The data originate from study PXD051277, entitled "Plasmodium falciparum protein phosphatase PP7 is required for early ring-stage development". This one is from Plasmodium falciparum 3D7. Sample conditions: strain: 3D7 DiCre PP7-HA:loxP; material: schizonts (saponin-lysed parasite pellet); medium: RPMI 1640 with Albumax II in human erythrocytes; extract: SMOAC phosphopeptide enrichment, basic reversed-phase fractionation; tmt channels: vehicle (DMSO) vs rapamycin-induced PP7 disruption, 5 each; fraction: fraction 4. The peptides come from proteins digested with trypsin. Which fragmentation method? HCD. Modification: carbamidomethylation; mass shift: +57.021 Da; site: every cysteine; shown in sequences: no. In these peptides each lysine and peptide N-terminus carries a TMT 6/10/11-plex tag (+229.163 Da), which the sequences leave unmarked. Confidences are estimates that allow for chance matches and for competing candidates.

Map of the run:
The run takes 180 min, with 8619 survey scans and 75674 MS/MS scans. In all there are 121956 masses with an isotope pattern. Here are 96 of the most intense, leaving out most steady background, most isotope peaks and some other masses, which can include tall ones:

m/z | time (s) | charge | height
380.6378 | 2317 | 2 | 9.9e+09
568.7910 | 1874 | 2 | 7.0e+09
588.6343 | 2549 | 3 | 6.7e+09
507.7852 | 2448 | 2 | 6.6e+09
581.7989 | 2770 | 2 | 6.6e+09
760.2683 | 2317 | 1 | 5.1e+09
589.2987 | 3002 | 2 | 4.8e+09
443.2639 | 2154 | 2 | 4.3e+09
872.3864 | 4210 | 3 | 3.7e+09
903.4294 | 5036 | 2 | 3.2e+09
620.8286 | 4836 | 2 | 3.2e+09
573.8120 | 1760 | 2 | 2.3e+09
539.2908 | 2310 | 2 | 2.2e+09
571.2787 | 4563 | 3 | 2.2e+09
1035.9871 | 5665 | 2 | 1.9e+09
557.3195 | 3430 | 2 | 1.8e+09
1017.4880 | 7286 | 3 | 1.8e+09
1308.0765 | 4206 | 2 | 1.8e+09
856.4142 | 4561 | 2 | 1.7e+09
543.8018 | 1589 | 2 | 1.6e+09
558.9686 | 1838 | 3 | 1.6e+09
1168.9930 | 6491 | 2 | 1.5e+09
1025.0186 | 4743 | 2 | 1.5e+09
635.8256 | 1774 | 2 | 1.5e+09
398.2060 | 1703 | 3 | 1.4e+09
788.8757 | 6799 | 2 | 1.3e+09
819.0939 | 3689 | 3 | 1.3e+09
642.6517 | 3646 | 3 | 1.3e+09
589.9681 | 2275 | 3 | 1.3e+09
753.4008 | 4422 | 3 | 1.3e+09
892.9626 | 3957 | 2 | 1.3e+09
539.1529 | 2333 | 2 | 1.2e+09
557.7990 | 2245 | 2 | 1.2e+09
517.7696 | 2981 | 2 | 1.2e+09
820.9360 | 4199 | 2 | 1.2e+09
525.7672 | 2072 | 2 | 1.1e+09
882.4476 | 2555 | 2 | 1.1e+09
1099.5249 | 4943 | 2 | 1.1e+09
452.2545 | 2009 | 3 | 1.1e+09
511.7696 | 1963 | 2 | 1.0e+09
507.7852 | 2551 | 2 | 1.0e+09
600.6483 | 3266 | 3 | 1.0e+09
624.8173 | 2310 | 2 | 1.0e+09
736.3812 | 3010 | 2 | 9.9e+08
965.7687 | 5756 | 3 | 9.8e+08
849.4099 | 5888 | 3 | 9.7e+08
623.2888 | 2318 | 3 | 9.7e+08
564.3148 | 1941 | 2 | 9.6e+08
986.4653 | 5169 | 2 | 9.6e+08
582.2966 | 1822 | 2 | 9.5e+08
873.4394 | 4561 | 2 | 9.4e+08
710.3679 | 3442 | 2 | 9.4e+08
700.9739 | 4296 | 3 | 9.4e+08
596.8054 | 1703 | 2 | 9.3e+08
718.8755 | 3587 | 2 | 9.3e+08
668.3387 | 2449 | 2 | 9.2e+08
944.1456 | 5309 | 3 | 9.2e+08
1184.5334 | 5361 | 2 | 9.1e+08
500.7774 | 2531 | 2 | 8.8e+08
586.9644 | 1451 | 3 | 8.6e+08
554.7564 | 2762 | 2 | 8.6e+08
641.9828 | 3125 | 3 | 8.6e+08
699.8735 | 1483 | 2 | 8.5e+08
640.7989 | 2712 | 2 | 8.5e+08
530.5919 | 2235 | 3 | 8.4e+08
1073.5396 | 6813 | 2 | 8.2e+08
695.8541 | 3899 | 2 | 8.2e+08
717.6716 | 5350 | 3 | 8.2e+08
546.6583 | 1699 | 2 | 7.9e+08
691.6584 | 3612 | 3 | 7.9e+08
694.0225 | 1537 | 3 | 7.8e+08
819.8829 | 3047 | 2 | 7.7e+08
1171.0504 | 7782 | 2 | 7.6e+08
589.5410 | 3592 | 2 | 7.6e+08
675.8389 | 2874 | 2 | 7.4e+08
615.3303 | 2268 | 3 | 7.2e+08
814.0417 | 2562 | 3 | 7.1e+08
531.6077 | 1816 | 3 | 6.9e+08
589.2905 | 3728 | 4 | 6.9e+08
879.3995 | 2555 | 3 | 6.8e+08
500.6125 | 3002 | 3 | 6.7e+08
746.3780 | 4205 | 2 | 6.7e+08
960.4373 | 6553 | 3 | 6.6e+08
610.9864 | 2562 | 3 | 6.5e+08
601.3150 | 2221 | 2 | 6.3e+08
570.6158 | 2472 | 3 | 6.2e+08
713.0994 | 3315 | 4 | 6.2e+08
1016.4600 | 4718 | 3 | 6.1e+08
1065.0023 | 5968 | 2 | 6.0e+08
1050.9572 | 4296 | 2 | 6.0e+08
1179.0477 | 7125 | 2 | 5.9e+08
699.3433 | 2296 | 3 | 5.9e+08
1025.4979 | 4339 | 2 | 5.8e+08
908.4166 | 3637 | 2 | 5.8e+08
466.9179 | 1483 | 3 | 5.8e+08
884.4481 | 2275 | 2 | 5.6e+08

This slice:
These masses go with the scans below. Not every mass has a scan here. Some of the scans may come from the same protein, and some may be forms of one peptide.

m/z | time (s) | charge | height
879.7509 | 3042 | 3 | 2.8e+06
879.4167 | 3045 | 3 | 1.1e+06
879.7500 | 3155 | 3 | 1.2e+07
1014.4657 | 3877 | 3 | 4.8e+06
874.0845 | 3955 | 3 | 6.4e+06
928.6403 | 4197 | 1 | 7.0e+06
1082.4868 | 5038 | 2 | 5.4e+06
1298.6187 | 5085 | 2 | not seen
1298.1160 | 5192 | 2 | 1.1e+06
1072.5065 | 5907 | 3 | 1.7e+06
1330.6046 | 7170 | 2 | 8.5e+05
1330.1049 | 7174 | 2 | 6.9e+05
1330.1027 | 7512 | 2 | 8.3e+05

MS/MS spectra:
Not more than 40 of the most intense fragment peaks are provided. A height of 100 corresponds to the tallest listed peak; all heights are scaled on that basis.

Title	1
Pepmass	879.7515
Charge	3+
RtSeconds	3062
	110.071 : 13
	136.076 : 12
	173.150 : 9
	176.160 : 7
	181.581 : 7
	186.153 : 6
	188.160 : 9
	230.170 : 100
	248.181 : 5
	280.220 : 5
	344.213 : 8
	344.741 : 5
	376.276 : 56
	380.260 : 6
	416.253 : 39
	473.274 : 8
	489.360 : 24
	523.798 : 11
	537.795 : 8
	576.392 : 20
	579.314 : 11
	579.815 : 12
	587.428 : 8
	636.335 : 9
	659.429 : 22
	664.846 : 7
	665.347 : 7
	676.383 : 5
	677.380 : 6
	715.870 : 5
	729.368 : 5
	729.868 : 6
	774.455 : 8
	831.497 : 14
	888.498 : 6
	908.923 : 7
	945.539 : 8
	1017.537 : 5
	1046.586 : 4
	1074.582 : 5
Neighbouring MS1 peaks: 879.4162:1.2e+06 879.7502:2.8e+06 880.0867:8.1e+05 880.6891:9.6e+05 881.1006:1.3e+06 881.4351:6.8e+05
Match: KEDNET[+79.9663]NGEENDM[+15.9949]SLK with an M+1 precursor
Confidence: likely
Other candidates: none found
Annotation: tag ion = 230.170, y(1) = 376.276, b(3)^2+ = 416.253, b(4)^2+ = 473.274, y(2) = 489.360, b(5)^2+ = 537.795, y(3) = 576.392, b(6)-98^2+ = 579.314, b(6)-98^2+ M+1 = 579.815, b(1) = 587.428, b(7)-98^2+ = 636.335, y(4)-64 = 659.429, b(8)-98^2+ = 664.846, b(8)-98^2+ M+1 = 665.347, b(9)-98^2+ = 729.368, b(9)-98^2+ M+1 = 729.868, y(5)-64 = 774.455, b(3) = 831.497, y(6)-64 = 888.498, b(4) = 945.539, y(7)-64 = 1017.537, a(5) = 1046.586, b(5) = 1074.582

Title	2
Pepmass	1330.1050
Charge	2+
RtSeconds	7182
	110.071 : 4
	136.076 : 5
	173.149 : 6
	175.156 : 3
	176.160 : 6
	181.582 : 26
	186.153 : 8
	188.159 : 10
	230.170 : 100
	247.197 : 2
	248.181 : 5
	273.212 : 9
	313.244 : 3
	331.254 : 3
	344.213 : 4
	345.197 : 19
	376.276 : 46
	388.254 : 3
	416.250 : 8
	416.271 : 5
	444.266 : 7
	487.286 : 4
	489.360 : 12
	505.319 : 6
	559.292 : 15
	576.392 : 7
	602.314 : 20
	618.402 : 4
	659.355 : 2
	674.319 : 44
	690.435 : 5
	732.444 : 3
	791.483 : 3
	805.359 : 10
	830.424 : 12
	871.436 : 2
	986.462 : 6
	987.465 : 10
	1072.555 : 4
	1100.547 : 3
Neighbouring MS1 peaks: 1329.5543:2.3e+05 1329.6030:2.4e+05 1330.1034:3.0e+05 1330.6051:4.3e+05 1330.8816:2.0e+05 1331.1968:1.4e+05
Match: DVDDMIS[+79.9663]INSSS[+79.9663]NTTNSIK
Confidence: unlikely
Other candidates: DVDDMIS[+79.9663]INSS[+79.9663]SNTTNSIK, unlikely; DVDDMIS[+79.9663]INS[+79.9663]SSNTTNSIK, unlikely; DVDDMIS[+79.9663]INSSSNT[+79.9663]TNSIK, unlikely
Annotation, assuming the first: tag ion = 230.170, b(1) = 345.197, y(1) = 376.276, a(2) = 416.271, b(2) = 444.266, y(2) = 489.360, b(3) = 559.292, y(3) = 576.392, b(4) = 674.319, y(4) = 690.435, y(5) = 791.483, b(5) = 805.359, b(7)-98 = 987.465, b(8)-98 = 1100.547

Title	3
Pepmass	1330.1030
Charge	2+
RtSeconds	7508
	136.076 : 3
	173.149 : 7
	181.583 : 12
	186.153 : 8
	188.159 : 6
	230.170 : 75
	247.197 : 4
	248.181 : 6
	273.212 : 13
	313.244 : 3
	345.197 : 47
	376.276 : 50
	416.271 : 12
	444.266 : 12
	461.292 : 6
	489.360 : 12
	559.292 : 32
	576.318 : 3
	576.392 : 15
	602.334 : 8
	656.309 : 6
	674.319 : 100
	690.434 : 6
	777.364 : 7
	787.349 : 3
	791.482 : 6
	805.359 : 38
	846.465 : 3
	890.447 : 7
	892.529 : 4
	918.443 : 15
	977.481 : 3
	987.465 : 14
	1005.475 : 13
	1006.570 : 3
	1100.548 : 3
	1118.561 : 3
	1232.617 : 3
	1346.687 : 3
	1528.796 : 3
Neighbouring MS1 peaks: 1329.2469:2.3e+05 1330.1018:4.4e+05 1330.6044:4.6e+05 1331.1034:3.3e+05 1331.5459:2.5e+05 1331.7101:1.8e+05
Match: DVDDMISINS[+79.9663]S[+79.9663]SNTTNSIK
Confidence: possible
Other candidates: DVDDMISINS[+79.9663]SS[+79.9663]NTTNSIK, unlikely; DVDDMISINSS[+79.9663]S[+79.9663]NTTNSIK, unlikely
Annotation, assuming the first: tag ion = 230.170, b(1) = 345.197, y(1) = 376.276, a(2) = 416.271, b(2) = 444.266, y(2) = 489.360, b(3) = 559.292, y(3) = 576.392, b(4)-18 = 656.309, b(4) = 674.319, y(4) = 690.434, a(5) = 777.364, b(5)-18 = 787.349, y(5) = 791.482, b(5) = 805.359, a(6) = 890.447, y(6) = 892.529, b(6) = 918.443, a(7) = 977.481, b(7)-18 = 987.465, b(7) = 1005.475, y(7) = 1006.570, b(8)-18 = 1100.548, b(8) = 1118.561

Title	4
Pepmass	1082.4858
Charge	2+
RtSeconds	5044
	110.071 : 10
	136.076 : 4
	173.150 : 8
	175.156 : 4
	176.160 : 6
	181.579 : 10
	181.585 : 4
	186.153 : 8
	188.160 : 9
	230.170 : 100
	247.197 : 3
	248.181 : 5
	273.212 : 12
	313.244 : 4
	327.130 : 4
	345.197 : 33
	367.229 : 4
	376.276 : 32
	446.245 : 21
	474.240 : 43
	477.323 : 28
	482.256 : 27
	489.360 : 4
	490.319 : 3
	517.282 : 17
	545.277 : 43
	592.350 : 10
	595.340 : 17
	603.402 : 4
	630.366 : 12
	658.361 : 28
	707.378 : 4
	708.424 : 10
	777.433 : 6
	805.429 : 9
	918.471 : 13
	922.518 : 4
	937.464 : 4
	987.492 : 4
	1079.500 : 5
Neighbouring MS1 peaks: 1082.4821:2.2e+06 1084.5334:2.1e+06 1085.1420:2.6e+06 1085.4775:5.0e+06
Match: DEALFCNS[+79.9663]PNDDTK
Confidence: confident
Other candidates: none found
Annotation: tag ion = 230.170, PND internal = 327.130, b(1) = 345.197, y(1) = 376.276, a(2) = 446.245, b(2) = 474.240, y(2) = 477.323, a(3) = 517.282, b(3) = 545.277, y(3) = 592.350, a(4) = 630.366, b(4) = 658.361, y(4) = 707.378, a(5) = 777.433, b(5) = 805.429, y(6) = 918.471, y(7)-98 = 987.492, b(7) = 1079.500

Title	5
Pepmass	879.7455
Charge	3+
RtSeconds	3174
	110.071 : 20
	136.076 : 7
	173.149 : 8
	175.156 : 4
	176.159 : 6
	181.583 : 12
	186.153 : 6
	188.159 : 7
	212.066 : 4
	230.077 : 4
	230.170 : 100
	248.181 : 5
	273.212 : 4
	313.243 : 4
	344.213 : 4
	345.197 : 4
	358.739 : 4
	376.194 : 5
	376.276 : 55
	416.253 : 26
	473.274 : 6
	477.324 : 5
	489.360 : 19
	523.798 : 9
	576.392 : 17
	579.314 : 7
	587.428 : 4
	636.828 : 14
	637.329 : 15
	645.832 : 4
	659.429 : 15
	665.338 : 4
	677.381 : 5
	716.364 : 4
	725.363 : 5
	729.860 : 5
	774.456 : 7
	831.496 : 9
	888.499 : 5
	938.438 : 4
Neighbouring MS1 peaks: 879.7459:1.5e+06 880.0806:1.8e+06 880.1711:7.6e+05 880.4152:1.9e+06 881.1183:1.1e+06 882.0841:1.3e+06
Match: KEDNET[+79.9663]N[+0.9840]GEENDM[+15.9949]SLK
Confidence: probable
Other candidates: none found
Annotation: tag ion = 230.170, b(2)^2+ = 358.739, y(1) = 376.276, b(3)^2+ = 416.253, b(4)^2+ = 473.274, y(2) = 489.360, y(3) = 576.392, b(6)-98^2+ = 579.314, b(1) = 587.428, b(7)-98^2+ = 636.828, b(7)-98^2+ M+1 = 637.329, y(4)-64 = 659.429, b(8)-98^2+ = 665.338, b(9)-98^2+ = 729.860, y(5)-64 = 774.456, b(3) = 831.496, y(6)-64 = 888.499

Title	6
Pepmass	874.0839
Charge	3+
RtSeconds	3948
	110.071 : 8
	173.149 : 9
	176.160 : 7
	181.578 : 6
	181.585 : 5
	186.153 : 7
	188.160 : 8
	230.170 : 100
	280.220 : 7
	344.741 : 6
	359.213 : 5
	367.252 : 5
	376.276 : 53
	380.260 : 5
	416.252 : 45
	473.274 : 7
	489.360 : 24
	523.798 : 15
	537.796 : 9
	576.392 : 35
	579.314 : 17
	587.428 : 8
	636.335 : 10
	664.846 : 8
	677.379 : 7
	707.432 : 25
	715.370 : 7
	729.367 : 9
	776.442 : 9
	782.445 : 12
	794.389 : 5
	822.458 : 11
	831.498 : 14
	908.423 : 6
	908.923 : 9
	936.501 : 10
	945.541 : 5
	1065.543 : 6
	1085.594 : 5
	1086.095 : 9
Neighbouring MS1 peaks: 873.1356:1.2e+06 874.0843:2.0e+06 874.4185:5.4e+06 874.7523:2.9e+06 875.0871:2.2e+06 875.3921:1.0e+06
Relative to scan 5, the neutral mass is about 16.98 Da lighter. The peaks in common include scan 5's b(1), b(3), b(3)^2+, b(4)^2+, y(1), y(2) and y(3).
Match: KEDNET[+79.9663]NGEENDMSLK
Confidence: confident
Other candidates: none found
Annotation: tag ion = 230.170, y(1) = 376.276, b(3)^2+ = 416.252, b(4)^2+ = 473.274, y(2) = 489.360, b(5)^2+ = 537.796, y(3) = 576.392, b(6)-98^2+ = 579.314, b(1) = 587.428, b(7)-98^2+ = 636.335, b(8)-98^2+ = 664.846, y(4) = 707.432, b(9)-98^2+ = 729.367, y(5) = 822.458, b(3) = 831.498, b(12)-98^2+ = 908.423, b(12)-98^2+ M+1 = 908.923, y(6) = 936.501, b(4) = 945.541, y(7) = 1065.543

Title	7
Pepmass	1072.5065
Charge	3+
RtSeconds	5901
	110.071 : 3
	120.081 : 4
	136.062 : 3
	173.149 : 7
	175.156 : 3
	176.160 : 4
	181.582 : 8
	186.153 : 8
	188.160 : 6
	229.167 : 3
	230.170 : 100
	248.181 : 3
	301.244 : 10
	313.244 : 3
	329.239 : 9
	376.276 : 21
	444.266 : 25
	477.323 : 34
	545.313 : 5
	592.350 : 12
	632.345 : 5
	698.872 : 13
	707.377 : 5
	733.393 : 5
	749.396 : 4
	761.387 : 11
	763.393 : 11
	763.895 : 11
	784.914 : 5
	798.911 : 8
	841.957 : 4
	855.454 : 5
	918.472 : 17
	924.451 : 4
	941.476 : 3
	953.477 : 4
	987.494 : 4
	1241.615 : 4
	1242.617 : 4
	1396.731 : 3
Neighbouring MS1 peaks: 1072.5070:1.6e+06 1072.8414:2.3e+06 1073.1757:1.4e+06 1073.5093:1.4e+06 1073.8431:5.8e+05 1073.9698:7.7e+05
Relative to scan 4, this peptide measures about 1051.54 Da heavier. The peaks in common include that scan's y(1), y(2), y(3), y(4) and y(6). Moved by the same mass: scan 4's b(1) to 1396.731 (b(8) here).
Match: VDTSEYKDEALFCNS[+79.9663]PNDDTK
Confidence: confident
Other candidates: none found
Annotation: imm. F = 120.081, tag ion = 230.170, a(1) = 301.244, b(1) = 329.239, y(1) = 376.276, b(2) = 444.266, y(2) = 477.323, b(3) = 545.313, y(3) = 592.350, b(4) = 632.345, b(8)^2+ = 698.872, y(4) = 707.377, a(5) = 733.393, b(5) = 761.387, b(9)^2+ = 763.393, b(9)^2+ M+1 = 763.895, b(10)^2+ = 798.911, b(11)^2+ = 855.454, y(6) = 918.472, b(6) = 924.451, y(7)-98 = 987.494, b(8) = 1396.731

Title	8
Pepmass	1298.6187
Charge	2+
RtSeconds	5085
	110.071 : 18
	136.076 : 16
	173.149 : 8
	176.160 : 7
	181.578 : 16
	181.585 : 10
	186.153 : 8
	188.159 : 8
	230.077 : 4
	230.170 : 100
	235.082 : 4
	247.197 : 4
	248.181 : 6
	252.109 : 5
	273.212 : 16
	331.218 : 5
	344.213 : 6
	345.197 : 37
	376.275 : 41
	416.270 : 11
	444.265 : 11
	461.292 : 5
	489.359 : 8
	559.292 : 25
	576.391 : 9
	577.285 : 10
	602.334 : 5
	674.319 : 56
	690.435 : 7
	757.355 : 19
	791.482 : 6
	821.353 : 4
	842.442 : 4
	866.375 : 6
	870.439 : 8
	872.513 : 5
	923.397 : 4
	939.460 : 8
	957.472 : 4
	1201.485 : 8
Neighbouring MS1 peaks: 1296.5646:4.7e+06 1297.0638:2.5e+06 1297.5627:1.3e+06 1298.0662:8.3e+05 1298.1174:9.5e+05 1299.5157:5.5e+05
Match: DVDDM[+15.9949]IS[+79.9663]INSSSNTTNSIK with an M+1 precursor
Confidence: possible
Other candidates: DVDDM[+15.9949]ISINSS[+79.9663]SNTTNSIK with an M+1 precursor, unlikely; DVDDM[+15.9949]ISINS[+79.9663]SSNTTNSIK with an M+1 precursor, unlikely; DVDDM[+15.9949]ISINSSS[+79.9663]NTTNSIK with an M+1 precursor, unlikely
Annotation, assuming the first: tag ion = 230.170, b(1) = 345.197, y(1) = 376.275, a(2) = 416.270, b(2) = 444.265, y(2) = 489.359, b(3) = 559.292, y(3) = 576.391, b(4) = 674.319, y(4) = 690.435, b(5)-64 = 757.355, y(5) = 791.482, b(5) = 821.353, b(6)-64 = 870.439

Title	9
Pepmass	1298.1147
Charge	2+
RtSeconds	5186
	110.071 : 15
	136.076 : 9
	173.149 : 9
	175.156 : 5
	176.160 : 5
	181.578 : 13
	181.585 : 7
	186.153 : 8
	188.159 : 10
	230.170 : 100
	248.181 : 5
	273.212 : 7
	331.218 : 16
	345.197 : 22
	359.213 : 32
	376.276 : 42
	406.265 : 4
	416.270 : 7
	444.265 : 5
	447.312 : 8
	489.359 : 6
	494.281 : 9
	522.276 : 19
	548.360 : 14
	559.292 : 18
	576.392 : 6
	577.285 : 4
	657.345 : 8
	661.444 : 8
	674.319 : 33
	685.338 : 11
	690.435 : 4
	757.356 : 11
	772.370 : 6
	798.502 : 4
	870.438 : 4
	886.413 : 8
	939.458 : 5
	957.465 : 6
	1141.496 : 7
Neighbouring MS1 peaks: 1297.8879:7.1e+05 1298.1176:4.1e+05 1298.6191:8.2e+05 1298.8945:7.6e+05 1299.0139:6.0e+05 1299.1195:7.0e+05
Match: DVDDM[+15.9949]IS[+79.9663]INSSSNTTNSIK
Confidence: unlikely
Other candidates: DVDDM[+15.9949]ISINS[+79.9663]SSNTTNSIK, unlikely; DVDDM[+15.9949]ISINSS[+79.9663]SNTTNSIK, unlikely; DVDDM[+15.9949]ISINSSS[+79.9663]NTTNSIK, unlikely
Annotation, assuming the first: tag ion = 230.170, b(1) = 345.197, y(1) = 376.276, a(2) = 416.270, b(2) = 444.265, y(2) = 489.359, b(3) = 559.292, y(3) = 576.392, b(4) = 674.319, y(4) = 690.435, b(5)-64 = 757.356, b(6)-64 = 870.438

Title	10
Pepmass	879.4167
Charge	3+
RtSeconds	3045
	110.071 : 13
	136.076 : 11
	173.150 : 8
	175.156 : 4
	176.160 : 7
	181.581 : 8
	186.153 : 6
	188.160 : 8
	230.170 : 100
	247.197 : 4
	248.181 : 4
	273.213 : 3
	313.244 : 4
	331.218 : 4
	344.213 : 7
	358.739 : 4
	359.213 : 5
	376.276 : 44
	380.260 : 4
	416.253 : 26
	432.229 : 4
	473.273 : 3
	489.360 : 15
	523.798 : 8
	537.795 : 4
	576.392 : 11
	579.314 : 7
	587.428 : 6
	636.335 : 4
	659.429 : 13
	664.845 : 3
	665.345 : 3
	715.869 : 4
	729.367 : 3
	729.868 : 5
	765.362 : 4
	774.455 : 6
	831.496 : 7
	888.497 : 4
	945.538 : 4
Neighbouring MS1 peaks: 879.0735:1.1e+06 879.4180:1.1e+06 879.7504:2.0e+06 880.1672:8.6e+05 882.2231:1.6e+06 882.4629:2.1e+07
Relative to scan 5, the neutral mass is about 0.99 Da lighter. Recurring here: scan 5's b(1), b(2)^2+, b(3), b(3)^2+, b(4)^2+, y(1), y(2) and y(3).
Match: KEDNET[+79.9663]NGEENDM[+15.9949]SLK
Confidence: confident
Other candidates: none found
Annotation: tag ion = 230.170, b(2)^2+ = 358.739, y(1) = 376.276, b(3)^2+ = 416.253, b(4)^2+ = 473.273, y(2) = 489.360, b(5)^2+ = 537.795, y(3) = 576.392, b(6)-98^2+ = 579.314, b(1) = 587.428, b(7)-98^2+ = 636.335, y(4)-64 = 659.429, b(8)-98^2+ = 664.845, b(8)-98^2+ M+1 = 665.345, b(9)-98^2+ = 729.367, b(9)-98^2+ M+1 = 729.868, y(5)-64 = 774.455, b(3) = 831.496, y(6)-64 = 888.497, b(4) = 945.538

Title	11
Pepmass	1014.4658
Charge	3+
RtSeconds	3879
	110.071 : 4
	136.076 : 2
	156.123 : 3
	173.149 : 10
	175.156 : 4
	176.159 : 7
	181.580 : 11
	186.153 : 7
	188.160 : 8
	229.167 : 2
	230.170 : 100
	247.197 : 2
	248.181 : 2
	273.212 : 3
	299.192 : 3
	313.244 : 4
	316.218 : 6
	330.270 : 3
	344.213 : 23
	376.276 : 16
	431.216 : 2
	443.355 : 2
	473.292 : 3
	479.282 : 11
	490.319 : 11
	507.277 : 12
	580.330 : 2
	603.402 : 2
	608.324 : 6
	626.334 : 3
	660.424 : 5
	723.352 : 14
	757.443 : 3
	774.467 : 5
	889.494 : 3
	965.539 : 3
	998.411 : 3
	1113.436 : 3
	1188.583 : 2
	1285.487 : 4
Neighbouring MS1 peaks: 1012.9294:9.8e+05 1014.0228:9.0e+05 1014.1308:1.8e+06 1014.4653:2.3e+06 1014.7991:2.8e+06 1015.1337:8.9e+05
Match: NYTNCDDGDKINS[+79.9663]DDNGINK with an M+2 precursor
Confidence: possible
Other candidates: NYT[+79.9663]NCDDGDKIN[+0.9840]SDDNGINK with an M+1 precursor, unlikely; NYT[+79.9663]N[+0.9840]CDDGDKINSDDNGINK with an M+1 precursor, unlikely
Annotation, assuming the first: imm. Y = 136.076, tag ion = 230.170, a(1) = 316.218, b(1) = 344.213, y(1) = 376.276, y(2)-17 = 473.292, a(2) = 479.282, y(2) = 490.319, b(2) = 507.277, a(3) = 580.330, y(3) = 603.402, b(3) = 608.324, y(4) = 660.424, y(5)-17 = 757.443, y(5) = 774.467, y(6) = 889.494

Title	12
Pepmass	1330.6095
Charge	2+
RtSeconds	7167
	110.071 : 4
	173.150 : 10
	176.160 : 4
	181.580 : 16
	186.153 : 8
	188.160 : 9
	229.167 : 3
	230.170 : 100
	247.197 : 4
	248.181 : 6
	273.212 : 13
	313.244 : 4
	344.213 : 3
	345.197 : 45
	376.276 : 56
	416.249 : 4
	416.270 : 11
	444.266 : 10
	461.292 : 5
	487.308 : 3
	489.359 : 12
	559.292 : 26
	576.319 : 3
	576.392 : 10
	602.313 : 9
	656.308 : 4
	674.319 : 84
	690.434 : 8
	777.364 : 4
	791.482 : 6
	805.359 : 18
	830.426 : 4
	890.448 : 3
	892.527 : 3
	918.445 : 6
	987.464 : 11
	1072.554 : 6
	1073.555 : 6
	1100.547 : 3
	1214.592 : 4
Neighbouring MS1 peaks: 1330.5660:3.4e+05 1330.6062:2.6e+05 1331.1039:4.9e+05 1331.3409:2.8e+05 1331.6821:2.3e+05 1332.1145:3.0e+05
Match: DVDDMIS[+79.9663]INSS[+79.9663]SNTTNSIK with an M+1 precursor
Confidence: possible
Other candidates: DVDDMIS[+79.9663]INSSS[+79.9663]NTTNSIK with an M+1 precursor, unlikely; DVDDMIS[+79.9663]INS[+79.9663]SSNTTNSIK with an M+1 precursor, unlikely
Annotation, assuming the first: tag ion = 230.170, b(1) = 345.197, y(1) = 376.276, a(2) = 416.270, b(2) = 444.266, y(2) = 489.359, b(3) = 559.292, y(3) = 576.392, b(4)-18 = 656.308, b(4) = 674.319, y(4) = 690.434, a(5) = 777.364, y(5) = 791.482, b(5) = 805.359, a(6) = 890.448, y(6) = 892.527, b(6) = 918.445, b(7)-98 = 987.464, b(8)-98 = 1100.547, b(9)-98 = 1214.592

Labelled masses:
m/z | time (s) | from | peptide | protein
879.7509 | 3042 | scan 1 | KEDNET[+79.9663]NGEENDM[+15.9949]SLK with an M+1 precursor (uncertain) | Phosphatidylinositol 3- and 4-kinase, putative (O77353), if the peptide is right
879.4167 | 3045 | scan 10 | KEDNET[+79.9663]NGEENDM[+15.9949]SLK | Phosphatidylinositol 3- and 4-kinase, putative (O77353)
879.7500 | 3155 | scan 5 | KEDNET[+79.9663]N[+0.9840]GEENDM[+15.9949]SLK | Phosphatidylinositol 3- and 4-kinase, putative (O77353)
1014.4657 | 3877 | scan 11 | NYTNCDDGDKINS[+79.9663]DDNGINK with an M+2 precursor (modification uncertain) | Phosphatidylinositol 3- and 4-kinase, putative (O77353)
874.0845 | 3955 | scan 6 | KEDNET[+79.9663]NGEENDMSLK | Phosphatidylinositol 3- and 4-kinase, putative (O77353)
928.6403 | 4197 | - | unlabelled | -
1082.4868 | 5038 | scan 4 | DEALFCNS[+79.9663]PNDDTK | Phosphatidylinositol 3- and 4-kinase, putative (O77353)
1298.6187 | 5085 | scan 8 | DVDDM[+15.9949]IS[+79.9663]INSSSNTTNSIK with an M+1 precursor (site uncertain) | Phosphatidylinositol 3- and 4-kinase, putative (O77353)
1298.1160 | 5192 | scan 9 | DVDDM[+15.9949]IS[+79.9663]INSSSNTTNSIK (only a guess) | Phosphatidylinositol 3- and 4-kinase, putative (O77353), if the peptide is right
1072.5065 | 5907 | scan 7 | VDTSEYKDEALFCNS[+79.9663]PNDDTK | Phosphatidylinositol 3- and 4-kinase, putative (O77353)
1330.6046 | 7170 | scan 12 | DVDDMIS[+79.9663]INSS[+79.9663]SNTTNSIK with an M+1 precursor (site uncertain) | Phosphatidylinositol 3- and 4-kinase, putative (O77353)
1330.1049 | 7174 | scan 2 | DVDDMIS[+79.9663]INSSS[+79.9663]NTTNSIK (only a guess) | Phosphatidylinositol 3- and 4-kinase, putative (O77353), if the peptide is right
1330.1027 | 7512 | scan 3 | DVDDMISINS[+79.9663]S[+79.9663]SNTTNSIK (site uncertain) | Phosphatidylinositol 3- and 4-kinase, putative (O77353)

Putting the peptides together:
- Scans 3, 4, 5, 6, 7, 8, 10, 11 and 12: 5 peptides of Phosphatidylinositol 3- and 4-kinase, putative (PF3D7_0311300, O77353). These scans cover residues 571-589, 643-658, 762-782 and 803-822 of its 953 residues. Scans 1, 2 and 9 may belong here too.